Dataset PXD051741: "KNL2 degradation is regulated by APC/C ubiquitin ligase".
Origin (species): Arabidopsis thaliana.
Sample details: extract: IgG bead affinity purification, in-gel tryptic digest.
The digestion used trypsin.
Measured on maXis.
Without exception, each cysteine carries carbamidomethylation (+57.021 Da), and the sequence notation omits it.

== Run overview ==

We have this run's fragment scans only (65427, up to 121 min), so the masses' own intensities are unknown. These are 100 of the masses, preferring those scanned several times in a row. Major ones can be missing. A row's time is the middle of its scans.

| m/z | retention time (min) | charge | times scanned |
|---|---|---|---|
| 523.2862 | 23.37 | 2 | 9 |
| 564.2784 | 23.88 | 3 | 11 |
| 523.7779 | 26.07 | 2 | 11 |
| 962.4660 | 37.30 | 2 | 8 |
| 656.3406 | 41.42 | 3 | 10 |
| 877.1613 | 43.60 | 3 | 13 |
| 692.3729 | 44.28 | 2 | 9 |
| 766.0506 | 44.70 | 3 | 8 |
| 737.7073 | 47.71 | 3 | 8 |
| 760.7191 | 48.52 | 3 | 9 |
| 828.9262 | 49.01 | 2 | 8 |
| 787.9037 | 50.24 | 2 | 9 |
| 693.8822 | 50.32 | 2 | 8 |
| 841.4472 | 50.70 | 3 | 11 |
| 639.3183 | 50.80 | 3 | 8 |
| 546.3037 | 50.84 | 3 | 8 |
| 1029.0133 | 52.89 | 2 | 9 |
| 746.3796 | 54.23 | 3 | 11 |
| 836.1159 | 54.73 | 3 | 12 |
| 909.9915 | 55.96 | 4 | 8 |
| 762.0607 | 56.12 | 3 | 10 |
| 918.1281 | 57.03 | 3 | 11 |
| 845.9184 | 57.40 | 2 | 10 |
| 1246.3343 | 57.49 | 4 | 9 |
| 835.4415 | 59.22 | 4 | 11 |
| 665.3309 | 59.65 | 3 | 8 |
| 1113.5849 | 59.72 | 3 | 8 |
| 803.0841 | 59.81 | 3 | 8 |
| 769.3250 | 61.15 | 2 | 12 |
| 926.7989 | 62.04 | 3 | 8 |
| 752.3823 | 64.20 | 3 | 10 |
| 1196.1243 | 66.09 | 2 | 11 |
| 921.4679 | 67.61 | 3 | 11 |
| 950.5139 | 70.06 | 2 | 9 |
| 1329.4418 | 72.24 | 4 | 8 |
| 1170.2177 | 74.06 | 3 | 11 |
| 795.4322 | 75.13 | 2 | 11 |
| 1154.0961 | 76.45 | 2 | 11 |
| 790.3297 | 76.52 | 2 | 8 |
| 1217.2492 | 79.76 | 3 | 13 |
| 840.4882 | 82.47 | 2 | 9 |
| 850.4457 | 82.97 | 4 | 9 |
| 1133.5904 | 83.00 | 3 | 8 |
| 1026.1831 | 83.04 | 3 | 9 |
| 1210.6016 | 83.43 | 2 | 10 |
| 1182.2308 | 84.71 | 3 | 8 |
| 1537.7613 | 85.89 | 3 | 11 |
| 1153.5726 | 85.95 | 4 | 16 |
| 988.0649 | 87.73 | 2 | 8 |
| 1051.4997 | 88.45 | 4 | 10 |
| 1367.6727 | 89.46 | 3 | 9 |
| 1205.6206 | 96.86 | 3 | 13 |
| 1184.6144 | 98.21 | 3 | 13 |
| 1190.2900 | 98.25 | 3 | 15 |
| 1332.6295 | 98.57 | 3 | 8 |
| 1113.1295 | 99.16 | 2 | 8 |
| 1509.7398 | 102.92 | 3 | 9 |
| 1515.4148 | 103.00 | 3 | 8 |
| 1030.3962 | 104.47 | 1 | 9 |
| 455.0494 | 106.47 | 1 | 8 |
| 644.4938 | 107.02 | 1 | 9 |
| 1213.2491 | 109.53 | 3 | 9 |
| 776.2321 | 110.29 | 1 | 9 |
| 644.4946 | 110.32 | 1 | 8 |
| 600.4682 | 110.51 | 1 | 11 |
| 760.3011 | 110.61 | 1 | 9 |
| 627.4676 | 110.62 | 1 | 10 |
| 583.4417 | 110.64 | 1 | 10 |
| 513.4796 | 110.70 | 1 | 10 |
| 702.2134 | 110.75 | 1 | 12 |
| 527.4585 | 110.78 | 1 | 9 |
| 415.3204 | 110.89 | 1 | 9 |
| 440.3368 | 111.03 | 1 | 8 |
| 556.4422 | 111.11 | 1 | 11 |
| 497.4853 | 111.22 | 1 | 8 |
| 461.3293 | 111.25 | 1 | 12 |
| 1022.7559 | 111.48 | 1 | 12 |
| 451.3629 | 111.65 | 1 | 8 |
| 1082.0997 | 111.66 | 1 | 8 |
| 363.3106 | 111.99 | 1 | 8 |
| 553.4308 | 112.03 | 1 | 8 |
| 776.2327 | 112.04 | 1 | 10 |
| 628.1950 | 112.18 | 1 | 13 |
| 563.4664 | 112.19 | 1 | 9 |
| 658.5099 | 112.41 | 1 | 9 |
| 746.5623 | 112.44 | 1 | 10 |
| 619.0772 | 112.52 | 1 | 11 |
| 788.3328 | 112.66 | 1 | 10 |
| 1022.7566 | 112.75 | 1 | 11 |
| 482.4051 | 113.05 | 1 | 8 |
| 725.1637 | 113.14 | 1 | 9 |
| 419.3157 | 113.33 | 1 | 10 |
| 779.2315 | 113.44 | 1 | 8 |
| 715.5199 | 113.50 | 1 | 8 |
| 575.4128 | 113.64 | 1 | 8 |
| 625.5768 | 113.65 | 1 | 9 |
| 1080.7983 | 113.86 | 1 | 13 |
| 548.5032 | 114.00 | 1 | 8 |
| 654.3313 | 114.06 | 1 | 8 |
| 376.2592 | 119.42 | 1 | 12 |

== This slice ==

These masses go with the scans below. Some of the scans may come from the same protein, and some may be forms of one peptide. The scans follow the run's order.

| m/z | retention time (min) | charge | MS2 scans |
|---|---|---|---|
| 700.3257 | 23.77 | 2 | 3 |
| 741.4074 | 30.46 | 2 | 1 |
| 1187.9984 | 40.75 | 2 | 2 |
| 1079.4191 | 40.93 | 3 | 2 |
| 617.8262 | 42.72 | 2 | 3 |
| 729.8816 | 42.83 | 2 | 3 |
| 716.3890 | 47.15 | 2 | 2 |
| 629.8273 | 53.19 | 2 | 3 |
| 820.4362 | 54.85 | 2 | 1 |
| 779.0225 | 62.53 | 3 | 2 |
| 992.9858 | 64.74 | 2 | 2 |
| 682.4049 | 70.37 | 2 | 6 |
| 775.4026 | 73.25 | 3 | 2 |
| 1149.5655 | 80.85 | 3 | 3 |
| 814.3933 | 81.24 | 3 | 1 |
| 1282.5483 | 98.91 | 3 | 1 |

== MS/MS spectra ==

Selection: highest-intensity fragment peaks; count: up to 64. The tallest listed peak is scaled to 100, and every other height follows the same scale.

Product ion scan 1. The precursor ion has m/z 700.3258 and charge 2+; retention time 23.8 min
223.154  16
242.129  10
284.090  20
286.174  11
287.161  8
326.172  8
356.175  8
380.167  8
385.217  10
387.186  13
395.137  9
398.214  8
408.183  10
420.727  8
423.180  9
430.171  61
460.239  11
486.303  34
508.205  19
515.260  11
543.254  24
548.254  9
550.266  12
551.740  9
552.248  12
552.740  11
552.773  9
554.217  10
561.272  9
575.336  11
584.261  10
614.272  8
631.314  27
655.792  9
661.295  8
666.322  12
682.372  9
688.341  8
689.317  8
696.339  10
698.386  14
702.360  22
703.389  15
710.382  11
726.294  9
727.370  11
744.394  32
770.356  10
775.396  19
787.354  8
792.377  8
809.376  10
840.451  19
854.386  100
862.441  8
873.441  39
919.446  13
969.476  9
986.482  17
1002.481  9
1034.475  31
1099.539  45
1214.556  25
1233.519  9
Explained peaks: 631.314 y6 | 744.394 y7 +I | 873.441 y8 +E | 1002.481 y9 +E | 1099.539 y10 +P | 550.266 y10++ | 1214.556 y11 +D | 727.370 y7-NH3 | 284.090 b3-NH3
Suggested sequence: NADPEEINSSAPR
Estimated confidence: 99%

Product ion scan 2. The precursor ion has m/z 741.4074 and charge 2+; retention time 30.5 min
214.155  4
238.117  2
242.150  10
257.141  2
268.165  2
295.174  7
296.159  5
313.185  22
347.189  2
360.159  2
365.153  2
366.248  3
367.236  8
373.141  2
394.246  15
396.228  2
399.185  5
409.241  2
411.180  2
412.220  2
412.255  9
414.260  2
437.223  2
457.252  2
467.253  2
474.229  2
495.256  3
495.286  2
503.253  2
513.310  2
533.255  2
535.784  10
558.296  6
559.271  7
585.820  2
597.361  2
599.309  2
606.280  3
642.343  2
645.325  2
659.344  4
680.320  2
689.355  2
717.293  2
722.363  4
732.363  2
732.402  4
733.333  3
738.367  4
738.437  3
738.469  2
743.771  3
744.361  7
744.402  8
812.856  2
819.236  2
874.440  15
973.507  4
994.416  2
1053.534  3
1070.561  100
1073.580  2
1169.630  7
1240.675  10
Explained peaks: 558.296 y5 | 659.344 y6 +T | 874.440 y8 +SQ | 973.507 y9 +V | 1070.561 y10 +P | 535.784 y10++ | 1169.630 y11 +V | 1240.675 y12 +A | 242.150 b2 +QI | 313.185 b3 +A | 412.255 b4 +V | 1053.534 y10-NH3 | 295.174 b3-H2O | 296.159 b3-NH3 | 394.246 b4-H2O | 214.155 a2 | 732.402 precursor-H2O++ | 268.165 int. AVP | 367.236 int. AVPV | 412.220 int. PVSQ
Suggested sequence: QIAVPVSQTPGQTR
Estimated confidence: 99%

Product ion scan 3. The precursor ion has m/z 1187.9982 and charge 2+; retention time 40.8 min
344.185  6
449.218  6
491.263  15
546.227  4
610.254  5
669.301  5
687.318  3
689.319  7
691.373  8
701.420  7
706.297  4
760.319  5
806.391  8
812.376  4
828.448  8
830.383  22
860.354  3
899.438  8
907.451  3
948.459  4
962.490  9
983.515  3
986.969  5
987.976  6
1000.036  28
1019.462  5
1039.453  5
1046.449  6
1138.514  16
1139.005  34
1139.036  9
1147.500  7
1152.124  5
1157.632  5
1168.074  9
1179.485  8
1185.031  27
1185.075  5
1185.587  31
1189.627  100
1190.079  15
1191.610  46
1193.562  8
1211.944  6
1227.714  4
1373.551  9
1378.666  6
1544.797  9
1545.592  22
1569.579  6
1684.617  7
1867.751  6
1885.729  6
Explained peaks: 491.263 y5 | 691.373 y7 +SI | 806.391 y8 +D | 962.490 y10 +GV | 1373.551 y13 +S(ph)DE | 1545.592 y15 +GD | 344.185 b3 +ITE | 830.383 b8 | 1569.579 b15 | 1684.617 b16 +D | 812.376 b8-H2O | 1139.005 precursor-H3PO4++ | 1179.485 precursor-NH3++
Suggested sequence: ITESEQAAGDS(ph)DEGVDSITTGGR
Estimated confidence: 85%
Other candidates: other (prob. 15%)

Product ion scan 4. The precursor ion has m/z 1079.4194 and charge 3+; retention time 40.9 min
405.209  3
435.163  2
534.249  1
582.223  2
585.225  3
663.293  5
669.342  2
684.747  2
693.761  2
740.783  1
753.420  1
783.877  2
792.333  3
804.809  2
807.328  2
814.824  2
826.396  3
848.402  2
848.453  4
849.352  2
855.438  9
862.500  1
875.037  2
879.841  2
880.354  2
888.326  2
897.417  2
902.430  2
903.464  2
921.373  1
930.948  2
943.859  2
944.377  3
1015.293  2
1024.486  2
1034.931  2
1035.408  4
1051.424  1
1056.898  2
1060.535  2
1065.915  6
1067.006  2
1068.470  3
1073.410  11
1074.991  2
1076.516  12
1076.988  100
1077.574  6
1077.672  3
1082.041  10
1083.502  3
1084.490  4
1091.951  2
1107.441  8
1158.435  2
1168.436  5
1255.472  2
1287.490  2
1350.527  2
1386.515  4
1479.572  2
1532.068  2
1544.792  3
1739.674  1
Explained peaks: 405.209 y3 +TER | 534.249 y4 +E | 663.293 y5 +E | 792.333 y6 +E | 921.373 y7 +E | 1107.441 y9 +GE | 1350.527 y11 +NE | 1479.572 y12 +E | 804.809 y13++ +E | 1034.931 y17++ | 582.223 b5 | 1168.436 b10 | 1255.472 b11 +S | 1386.515 b12 +M | 693.761 b12++ | 814.824 b14++ +IE | 943.859 b16++ +EE | 1158.435 b20++ | 1287.490 b22++ +EE | 435.163 b4-H2O | 684.747 b12-H2O++ | 1739.674 b15-H2O | 1056.898 b18-NH3++ | 1073.410 precursor-H2O+++
Suggested sequence: EHGEEDDENISMIEEENEGEEEEETER
Estimated confidence: 99%

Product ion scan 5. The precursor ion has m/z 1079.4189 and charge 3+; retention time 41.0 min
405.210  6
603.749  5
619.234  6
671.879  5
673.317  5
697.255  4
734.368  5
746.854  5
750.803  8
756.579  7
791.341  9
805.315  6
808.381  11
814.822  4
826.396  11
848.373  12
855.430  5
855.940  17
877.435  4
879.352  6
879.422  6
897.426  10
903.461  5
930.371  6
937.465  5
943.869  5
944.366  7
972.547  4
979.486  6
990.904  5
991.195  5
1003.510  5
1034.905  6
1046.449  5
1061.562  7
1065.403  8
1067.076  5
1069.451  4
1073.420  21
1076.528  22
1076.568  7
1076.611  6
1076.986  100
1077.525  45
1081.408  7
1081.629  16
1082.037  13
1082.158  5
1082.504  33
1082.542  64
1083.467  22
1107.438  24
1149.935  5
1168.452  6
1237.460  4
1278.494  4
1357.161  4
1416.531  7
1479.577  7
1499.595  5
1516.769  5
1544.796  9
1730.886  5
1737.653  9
The same precursor as scan 4 and at about the same time. Shared peaks include that scan's b10, b14++, b16++, y3, y9 and y12.
Explained peaks: 405.210 y3 +TER | 1107.438 y9 | 1479.577 y12 +ENE | 1737.653 y14 +EE | 1034.905 y17++ +SMI | 697.255 b6 | 1168.452 b10 | 1499.595 b13 +SMI | 814.822 b14++ +E | 879.352 b15++ +E | 943.869 b16++ +E | 1065.403 b18++ +NE | 1416.531 b24++ | 1237.460 b11-H2O | 619.234 b11-H2O++ | 1149.935 b20-NH3++ | 1278.494 b22-H2O++ | 1073.420 precursor-H2O+++ | 944.366 b16++ iso1
Suggested sequence: EHGEEDDENISMIEEENEGEEEEETER
Estimated confidence: 90%

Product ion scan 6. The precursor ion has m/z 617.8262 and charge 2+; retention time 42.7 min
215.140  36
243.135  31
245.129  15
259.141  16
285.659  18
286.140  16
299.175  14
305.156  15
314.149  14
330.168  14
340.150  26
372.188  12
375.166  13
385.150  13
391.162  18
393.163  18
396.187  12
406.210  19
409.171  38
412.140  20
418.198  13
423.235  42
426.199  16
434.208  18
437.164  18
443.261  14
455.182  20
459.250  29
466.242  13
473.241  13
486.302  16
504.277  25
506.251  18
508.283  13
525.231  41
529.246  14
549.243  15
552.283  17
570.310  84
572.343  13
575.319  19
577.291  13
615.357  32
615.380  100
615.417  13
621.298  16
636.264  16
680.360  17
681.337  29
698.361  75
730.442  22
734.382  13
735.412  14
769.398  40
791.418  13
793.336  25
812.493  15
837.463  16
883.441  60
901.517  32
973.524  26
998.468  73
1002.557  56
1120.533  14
Explained peaks: 504.277 y4 | 730.442 y6 +IL | 901.517 y8 +GN | 1002.557 y9 +T | 391.162 b4
Suggested sequence: TMTGNILSLER
Estimated confidence: 90%

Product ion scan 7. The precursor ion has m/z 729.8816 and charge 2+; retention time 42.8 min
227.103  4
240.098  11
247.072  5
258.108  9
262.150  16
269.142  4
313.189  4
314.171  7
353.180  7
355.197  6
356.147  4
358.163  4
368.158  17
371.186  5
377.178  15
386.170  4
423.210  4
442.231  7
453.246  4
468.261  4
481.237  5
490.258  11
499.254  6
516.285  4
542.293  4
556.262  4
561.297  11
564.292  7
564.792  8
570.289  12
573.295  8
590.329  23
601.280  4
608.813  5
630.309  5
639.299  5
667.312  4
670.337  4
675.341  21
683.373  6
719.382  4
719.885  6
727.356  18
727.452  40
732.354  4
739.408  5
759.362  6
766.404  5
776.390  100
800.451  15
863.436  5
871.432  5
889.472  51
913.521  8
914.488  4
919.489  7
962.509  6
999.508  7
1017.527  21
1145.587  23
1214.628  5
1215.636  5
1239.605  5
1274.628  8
Explained peaks: 262.150 y2 +SR | 377.178 y3 +D | 490.258 y4 +I | 561.297 y5 +A | 675.341 y6 +N | 776.390 y7 +T | 889.472 y8 +I | 1017.527 y9 +Q | 1145.587 y10 +Q | 573.295 y10++ | 1274.628 y11 +E | 314.171 b3 +ALE | 442.231 b4 +Q | 570.289 b5 +Q | 683.373 b6 +I | 759.362 y7-NH3 | 999.508 y9-H2O | 564.292 y10-H2O++ | 564.792 y10-NH3++ | 766.404 b7-H2O | 542.293 a5 | 240.098 int. EQ-H2O | 258.108 int. EQ | 499.254 int. LEQQ
Suggested sequence: ALEQQITNAIDSR
Estimated confidence: 99%

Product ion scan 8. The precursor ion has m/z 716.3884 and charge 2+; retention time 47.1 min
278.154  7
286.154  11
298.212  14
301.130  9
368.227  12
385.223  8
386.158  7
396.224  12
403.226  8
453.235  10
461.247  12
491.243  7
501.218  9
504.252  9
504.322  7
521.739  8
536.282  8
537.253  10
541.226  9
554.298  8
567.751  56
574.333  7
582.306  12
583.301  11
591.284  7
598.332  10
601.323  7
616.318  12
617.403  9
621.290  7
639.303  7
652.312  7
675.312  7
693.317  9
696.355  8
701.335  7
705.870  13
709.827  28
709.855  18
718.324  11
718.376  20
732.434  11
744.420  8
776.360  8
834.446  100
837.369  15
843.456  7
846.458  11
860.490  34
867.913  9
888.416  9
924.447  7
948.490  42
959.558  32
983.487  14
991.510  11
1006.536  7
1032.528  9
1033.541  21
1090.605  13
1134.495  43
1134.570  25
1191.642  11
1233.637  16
Explained peaks: 461.247 y4 | 574.333 y5 +L | 834.446 y7 +PY | 948.490 y8 +N | 1134.570 y9 +W | 1233.637 y10 +V | 298.212 b3 +VVV | 598.332 b5 +WN | 385.223 int. VVW
Suggested sequence: VVVWNPYLGQTR
Estimated confidence: 99%
Probable second peptide in the scan: HEHHPLHGQVMDEQTMVQDILLMK/4 at m/z 717.35, with 278.154 y2 | 504.322 y4 | 541.226 b4 | 617.403 y5 | 732.434 y6 | 860.490 y7 | 959.558 y8 | 1090.605 y9 | 1191.642 y10

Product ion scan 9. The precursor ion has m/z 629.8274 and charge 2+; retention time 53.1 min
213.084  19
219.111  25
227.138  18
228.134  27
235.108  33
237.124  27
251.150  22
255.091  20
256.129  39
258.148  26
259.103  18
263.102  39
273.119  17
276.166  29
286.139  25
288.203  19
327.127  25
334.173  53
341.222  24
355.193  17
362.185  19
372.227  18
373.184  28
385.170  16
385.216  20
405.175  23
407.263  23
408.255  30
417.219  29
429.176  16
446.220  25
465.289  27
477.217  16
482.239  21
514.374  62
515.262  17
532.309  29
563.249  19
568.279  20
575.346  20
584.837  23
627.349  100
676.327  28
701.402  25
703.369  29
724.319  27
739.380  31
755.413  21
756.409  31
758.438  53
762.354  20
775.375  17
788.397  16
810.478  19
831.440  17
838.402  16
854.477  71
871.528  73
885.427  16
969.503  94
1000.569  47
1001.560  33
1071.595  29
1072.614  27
Explained peaks: 407.263 y3 +LFK | 627.349 y5 +YG | 755.413 y6 +Q | 854.477 y7 +V | 969.503 y8 +D | 405.175 b4
Suggested sequence: AAFDVQYGLFK
Estimated confidence: 99%

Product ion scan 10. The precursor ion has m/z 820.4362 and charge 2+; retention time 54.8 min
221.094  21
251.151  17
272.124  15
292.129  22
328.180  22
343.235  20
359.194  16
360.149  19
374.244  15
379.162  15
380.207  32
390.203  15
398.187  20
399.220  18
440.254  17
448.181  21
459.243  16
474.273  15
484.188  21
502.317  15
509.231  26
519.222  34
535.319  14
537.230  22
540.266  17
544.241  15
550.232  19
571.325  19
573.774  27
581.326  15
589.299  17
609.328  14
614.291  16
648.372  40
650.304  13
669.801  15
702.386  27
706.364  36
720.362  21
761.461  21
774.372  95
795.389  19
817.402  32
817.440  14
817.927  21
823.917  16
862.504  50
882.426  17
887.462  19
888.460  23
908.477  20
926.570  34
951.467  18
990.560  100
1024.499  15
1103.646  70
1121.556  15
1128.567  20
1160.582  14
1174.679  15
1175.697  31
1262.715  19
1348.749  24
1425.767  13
Explained peaks: 343.235 y3 +PVK | 648.372 y6 +FTG | 761.461 y7 +L | 862.504 y8 +T | 990.560 y9 +Q | 1103.646 y10 +I | 1174.679 y11 +A | 1348.749 y13 +SS | 221.094 b2 +GY | 292.129 b3 +A | 379.162 b4 +S | 537.230 b6 +SA | 448.181 b5-H2O | 519.222 b6-H2O | 1121.556 b11-H2O | 359.194 int. SSAI
Suggested sequence: GYASSAIQTLFTGPVK
Estimated confidence: 99%
Probable second peptide in the scan: HLFPNWIKPADSEPPPLLVYK/3 at m/z 821.11, with 251.151 b2 | 795.389 b6 | 908.477 b7 | 926.570 y8 | 1425.767 y13

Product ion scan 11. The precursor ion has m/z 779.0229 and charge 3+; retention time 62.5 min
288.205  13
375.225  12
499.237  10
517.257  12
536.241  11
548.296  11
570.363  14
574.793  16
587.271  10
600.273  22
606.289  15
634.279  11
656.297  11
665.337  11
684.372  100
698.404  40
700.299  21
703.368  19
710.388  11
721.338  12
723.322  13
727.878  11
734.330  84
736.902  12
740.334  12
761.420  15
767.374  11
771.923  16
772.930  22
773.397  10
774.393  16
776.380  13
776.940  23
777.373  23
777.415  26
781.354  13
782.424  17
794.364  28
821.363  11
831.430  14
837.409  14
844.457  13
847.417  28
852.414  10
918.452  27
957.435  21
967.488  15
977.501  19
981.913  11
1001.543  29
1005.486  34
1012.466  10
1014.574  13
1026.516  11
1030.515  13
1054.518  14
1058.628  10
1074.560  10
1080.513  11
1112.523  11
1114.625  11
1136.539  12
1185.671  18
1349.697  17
Explained peaks: 288.205 y2 +LR | 734.330 y6 | 847.417 y7 +L | 918.452 y8 +A | 1005.486 y9 +S | 1136.539 y10 +M | 723.322 b6 | 794.364 b7 +A | 957.435 b8 +Y | 536.241 b9++ +N | 600.273 b10++ +Q | 700.299 b12-H2O++
Suggested sequence: DHILEDAYNQMSALSEDDLR
Estimated confidence: 99%

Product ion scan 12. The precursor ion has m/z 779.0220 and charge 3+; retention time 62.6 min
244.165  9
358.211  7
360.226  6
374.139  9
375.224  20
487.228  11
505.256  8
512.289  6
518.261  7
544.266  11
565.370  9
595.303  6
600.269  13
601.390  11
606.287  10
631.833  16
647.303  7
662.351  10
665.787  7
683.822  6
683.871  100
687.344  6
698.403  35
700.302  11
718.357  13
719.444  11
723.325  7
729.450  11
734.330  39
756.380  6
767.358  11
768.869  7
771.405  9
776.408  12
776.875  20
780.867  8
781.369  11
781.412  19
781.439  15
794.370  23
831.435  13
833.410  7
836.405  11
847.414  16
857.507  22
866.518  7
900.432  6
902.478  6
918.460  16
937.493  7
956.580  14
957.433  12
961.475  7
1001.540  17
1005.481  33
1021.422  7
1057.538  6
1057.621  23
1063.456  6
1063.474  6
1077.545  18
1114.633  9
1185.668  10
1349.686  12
The same precursor as scan 11 and at about the same time. Shared peaks include scan 11's b6, b7, b8, b10++, y6, y7, y8 and y9.
Explained peaks: 518.261 y4 | 647.303 y5 +E | 734.330 y6 +S | 847.414 y7 +L | 918.460 y8 +A | 1005.481 y9 +S | 723.325 b6 | 794.370 b7 +A | 957.433 b8 +Y | 600.269 b10++ +NQ | 665.787 b11++ +M | 900.432 y8-H2O | 700.302 b12-H2O++
Suggested sequence: DHILEDAYNQMSALSEDDLR
Estimated confidence: 99%

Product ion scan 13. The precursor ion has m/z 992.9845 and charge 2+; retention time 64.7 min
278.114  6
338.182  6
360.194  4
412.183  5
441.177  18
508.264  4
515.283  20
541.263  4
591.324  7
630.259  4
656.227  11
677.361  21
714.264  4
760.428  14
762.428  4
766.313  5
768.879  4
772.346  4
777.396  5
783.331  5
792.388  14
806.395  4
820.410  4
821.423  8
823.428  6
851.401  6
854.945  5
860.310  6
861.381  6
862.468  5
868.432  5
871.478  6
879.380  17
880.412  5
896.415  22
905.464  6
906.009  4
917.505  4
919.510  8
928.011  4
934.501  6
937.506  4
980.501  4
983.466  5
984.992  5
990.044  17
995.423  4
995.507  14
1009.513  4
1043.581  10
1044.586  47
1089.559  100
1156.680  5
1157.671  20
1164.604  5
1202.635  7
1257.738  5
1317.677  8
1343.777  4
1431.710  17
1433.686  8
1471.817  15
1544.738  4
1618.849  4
Explained peaks: 338.182 y2 +YR | 677.361 y5 +PEL | 792.388 y6 +D | 1089.559 y9 +PSL | 1202.635 y10 +L | 1317.677 y11 +D | 1431.710 y12 +N | 278.114 b2 +YN | 441.177 b3 +Y | 783.331 b6 +LND | 896.415 b7 +L | 879.380 b7-NH3
Suggested sequence: YNYLNDLPSLDPELYR
Estimated confidence: 99%

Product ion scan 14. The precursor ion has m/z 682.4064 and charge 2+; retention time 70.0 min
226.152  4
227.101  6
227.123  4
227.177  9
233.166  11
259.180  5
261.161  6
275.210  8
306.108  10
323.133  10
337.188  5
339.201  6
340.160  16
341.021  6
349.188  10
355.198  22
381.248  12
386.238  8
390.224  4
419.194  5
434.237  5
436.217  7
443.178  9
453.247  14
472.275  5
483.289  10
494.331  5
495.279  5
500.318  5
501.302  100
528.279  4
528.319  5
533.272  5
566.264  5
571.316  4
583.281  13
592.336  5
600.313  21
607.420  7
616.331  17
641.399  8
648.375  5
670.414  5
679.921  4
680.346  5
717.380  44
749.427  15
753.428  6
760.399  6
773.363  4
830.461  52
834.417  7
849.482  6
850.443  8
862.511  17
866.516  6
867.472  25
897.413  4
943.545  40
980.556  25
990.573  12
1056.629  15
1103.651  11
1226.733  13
Explained peaks: 648.375 y5 | 749.427 y6 +T | 862.511 y7 +L | 990.573 y8 +Q | 1103.651 y9 +L | 261.161 b2 +FL | 830.461 b7 | 233.166 a2
Suggested sequence: FLLQLTNVLFR
Estimated confidence: 99%

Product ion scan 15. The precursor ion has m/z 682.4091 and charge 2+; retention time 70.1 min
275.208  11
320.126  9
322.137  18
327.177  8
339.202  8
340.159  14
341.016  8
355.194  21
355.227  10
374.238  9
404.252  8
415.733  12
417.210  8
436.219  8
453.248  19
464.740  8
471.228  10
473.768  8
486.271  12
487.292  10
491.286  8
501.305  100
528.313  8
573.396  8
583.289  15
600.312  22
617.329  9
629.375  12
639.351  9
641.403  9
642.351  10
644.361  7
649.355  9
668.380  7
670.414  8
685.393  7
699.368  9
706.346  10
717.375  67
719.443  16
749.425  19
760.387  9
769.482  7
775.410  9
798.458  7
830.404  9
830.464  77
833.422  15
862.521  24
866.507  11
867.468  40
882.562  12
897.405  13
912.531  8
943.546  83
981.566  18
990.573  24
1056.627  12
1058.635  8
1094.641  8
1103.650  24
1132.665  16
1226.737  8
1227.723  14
The same precursor as scan 14 and at about the same time. The peaks in common include scan 14's b7, y6, y7, y8 and y9.
Explained peaks: 749.425 y6 | 862.521 y7 +L | 990.573 y8 +Q | 1103.650 y9 +L | 374.238 b3 +FLL | 830.464 b7 | 912.531 b8-NH3
Suggested sequence: FLLQLTNVLFR
Estimated confidence: 99%

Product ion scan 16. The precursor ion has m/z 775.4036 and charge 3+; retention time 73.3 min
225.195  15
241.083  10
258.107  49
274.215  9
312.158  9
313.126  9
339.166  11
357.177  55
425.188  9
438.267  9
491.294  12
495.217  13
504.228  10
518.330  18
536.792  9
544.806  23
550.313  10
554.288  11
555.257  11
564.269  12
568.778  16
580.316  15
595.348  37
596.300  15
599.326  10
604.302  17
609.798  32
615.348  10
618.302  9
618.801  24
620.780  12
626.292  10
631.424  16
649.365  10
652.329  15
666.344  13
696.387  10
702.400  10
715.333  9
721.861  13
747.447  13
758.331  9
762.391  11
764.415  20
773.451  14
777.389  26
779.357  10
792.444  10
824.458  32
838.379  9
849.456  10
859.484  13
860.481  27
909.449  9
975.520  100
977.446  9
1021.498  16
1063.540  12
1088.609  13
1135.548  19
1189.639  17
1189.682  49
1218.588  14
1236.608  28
Explained peaks: -
Suggested sequence: unknown

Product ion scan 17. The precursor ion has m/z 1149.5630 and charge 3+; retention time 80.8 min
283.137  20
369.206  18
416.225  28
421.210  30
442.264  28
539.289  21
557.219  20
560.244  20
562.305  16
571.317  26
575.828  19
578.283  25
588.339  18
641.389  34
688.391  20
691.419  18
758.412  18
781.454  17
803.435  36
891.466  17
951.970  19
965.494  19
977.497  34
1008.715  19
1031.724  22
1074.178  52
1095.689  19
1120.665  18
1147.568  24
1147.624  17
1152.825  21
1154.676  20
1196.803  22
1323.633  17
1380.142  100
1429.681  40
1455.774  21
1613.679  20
Explained peaks: 1380.142 y25++ | 1429.681 y26++ +V | 1074.178 y29+++ +QSF | 442.264 b4 | 688.391 b6 +FV | 803.435 b7 +D | 977.497 b9 +SS | 571.317 b5-H2O
Suggested sequence: LLQSFVDSSGDIVSLFSGLDYSSEHNLVDFR
Estimated confidence: 60%
Other candidates: other (prob. 40%)

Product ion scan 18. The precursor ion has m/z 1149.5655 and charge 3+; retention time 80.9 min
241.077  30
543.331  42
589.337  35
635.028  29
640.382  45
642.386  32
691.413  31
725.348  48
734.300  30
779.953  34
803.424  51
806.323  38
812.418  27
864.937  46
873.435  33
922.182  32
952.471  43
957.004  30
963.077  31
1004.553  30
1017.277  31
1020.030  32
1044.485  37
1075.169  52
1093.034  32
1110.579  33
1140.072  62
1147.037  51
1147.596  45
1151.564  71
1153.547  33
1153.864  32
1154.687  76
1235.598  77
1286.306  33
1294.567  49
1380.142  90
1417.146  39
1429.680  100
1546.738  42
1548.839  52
Explained peaks: 1093.034 y19++ | 1235.598 y22++ +GDI | 1380.142 y25++ +DSS | 1429.680 y26++ +V | 1546.738 y28++ +SF | 589.337 b5 | 803.424 b7 +VD | 873.435 b8-NH3
Suggested sequence: LLQSFVDSSGDIVSLFSGLDYSSEHNLVDFR
Estimated confidence: 60%
Other candidates: other (prob. 40%)

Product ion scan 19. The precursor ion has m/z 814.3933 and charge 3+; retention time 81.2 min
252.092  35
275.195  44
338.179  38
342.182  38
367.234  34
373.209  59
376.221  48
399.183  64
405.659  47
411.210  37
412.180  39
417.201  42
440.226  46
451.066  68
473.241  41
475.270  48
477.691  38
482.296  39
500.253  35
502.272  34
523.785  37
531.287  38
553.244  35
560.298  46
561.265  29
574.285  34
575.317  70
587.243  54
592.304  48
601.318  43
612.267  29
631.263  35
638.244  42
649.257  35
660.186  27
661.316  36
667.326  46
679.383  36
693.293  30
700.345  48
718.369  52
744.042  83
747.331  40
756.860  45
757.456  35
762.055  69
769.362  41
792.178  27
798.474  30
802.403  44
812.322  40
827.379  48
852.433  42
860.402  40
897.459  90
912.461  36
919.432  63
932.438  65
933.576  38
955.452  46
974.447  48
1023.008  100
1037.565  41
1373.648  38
Explained peaks: -
Suggested sequence: unassigned

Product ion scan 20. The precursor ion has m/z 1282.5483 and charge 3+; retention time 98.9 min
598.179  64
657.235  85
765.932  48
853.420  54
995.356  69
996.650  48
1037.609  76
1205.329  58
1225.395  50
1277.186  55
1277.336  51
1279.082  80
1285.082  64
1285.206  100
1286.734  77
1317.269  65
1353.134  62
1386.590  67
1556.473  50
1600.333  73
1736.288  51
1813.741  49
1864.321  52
Explained peaks: -
Suggested sequence: no peptide assigned

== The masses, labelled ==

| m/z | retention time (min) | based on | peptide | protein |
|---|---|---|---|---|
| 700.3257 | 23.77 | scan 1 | NADPEEINSSAPR | VRN1 |
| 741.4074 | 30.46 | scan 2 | QIAVPVSQTPGQTR | CRWN3 |
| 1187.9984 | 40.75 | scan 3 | ITESEQAAGDS(ph)DEGVDSITTGGR | CRWN3 |
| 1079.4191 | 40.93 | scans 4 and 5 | EHGEEDDENISMIEEENEGEEEEETER | CRWN3 |
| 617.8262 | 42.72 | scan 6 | TMTGNILSLER | UPL6 |
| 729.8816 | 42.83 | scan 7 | ALEQQITNAIDSR | UPL6 |
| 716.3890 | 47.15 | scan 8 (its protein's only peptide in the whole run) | VVVWNPYLGQTR | At1g24800 (rests on one peptide) |
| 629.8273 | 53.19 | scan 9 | AAFDVQYGLFK | UPL6 |
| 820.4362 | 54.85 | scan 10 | GYASSAIQTLFTGPVK | VRN1 |
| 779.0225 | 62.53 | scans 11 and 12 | DHILEDAYNQMSALSEDDLR | UPL6 |
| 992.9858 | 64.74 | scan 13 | YNYLNDLPSLDPELYR | UPL6 |
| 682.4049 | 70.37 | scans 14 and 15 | FLLQLTNVLFR | UPL6 |
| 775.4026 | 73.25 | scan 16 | unknown | - |
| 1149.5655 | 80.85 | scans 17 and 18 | LLQSFVDSSGDIVSLFSGLDYSSEHNLVDFR (uncertain) | UPL6, if the peptide is right |
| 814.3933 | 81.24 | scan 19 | unknown | - |
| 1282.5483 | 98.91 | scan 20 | unknown | - |

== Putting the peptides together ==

- Scans 1 and 10: 2 peptides of B3 domain-containing transcription factor VRN1 (VRN1, Q8L3W1). These scans cover residues 154-169 and 189-201 of its 341 residues.
- Scans 2, 3, 4 and 5: 3 peptides of Protein CROWDED NUCLEI 3 (CRWN3, Q9CA42). These scans cover residues 900-922, 927-940 and 1042-1068 of its 1085 residues.
- Scans 6, 7, 9, 11, 12, 13, 14 and 15: 6 peptides of E3 ubiquitin-protein ligase UPL6 (UPL6, Q8RWB8). These scans cover residues 233-243, 396-419, 674-693, 727-737 and 794-809 of its 1029 residues. Scans 17 and 18 may belong here too.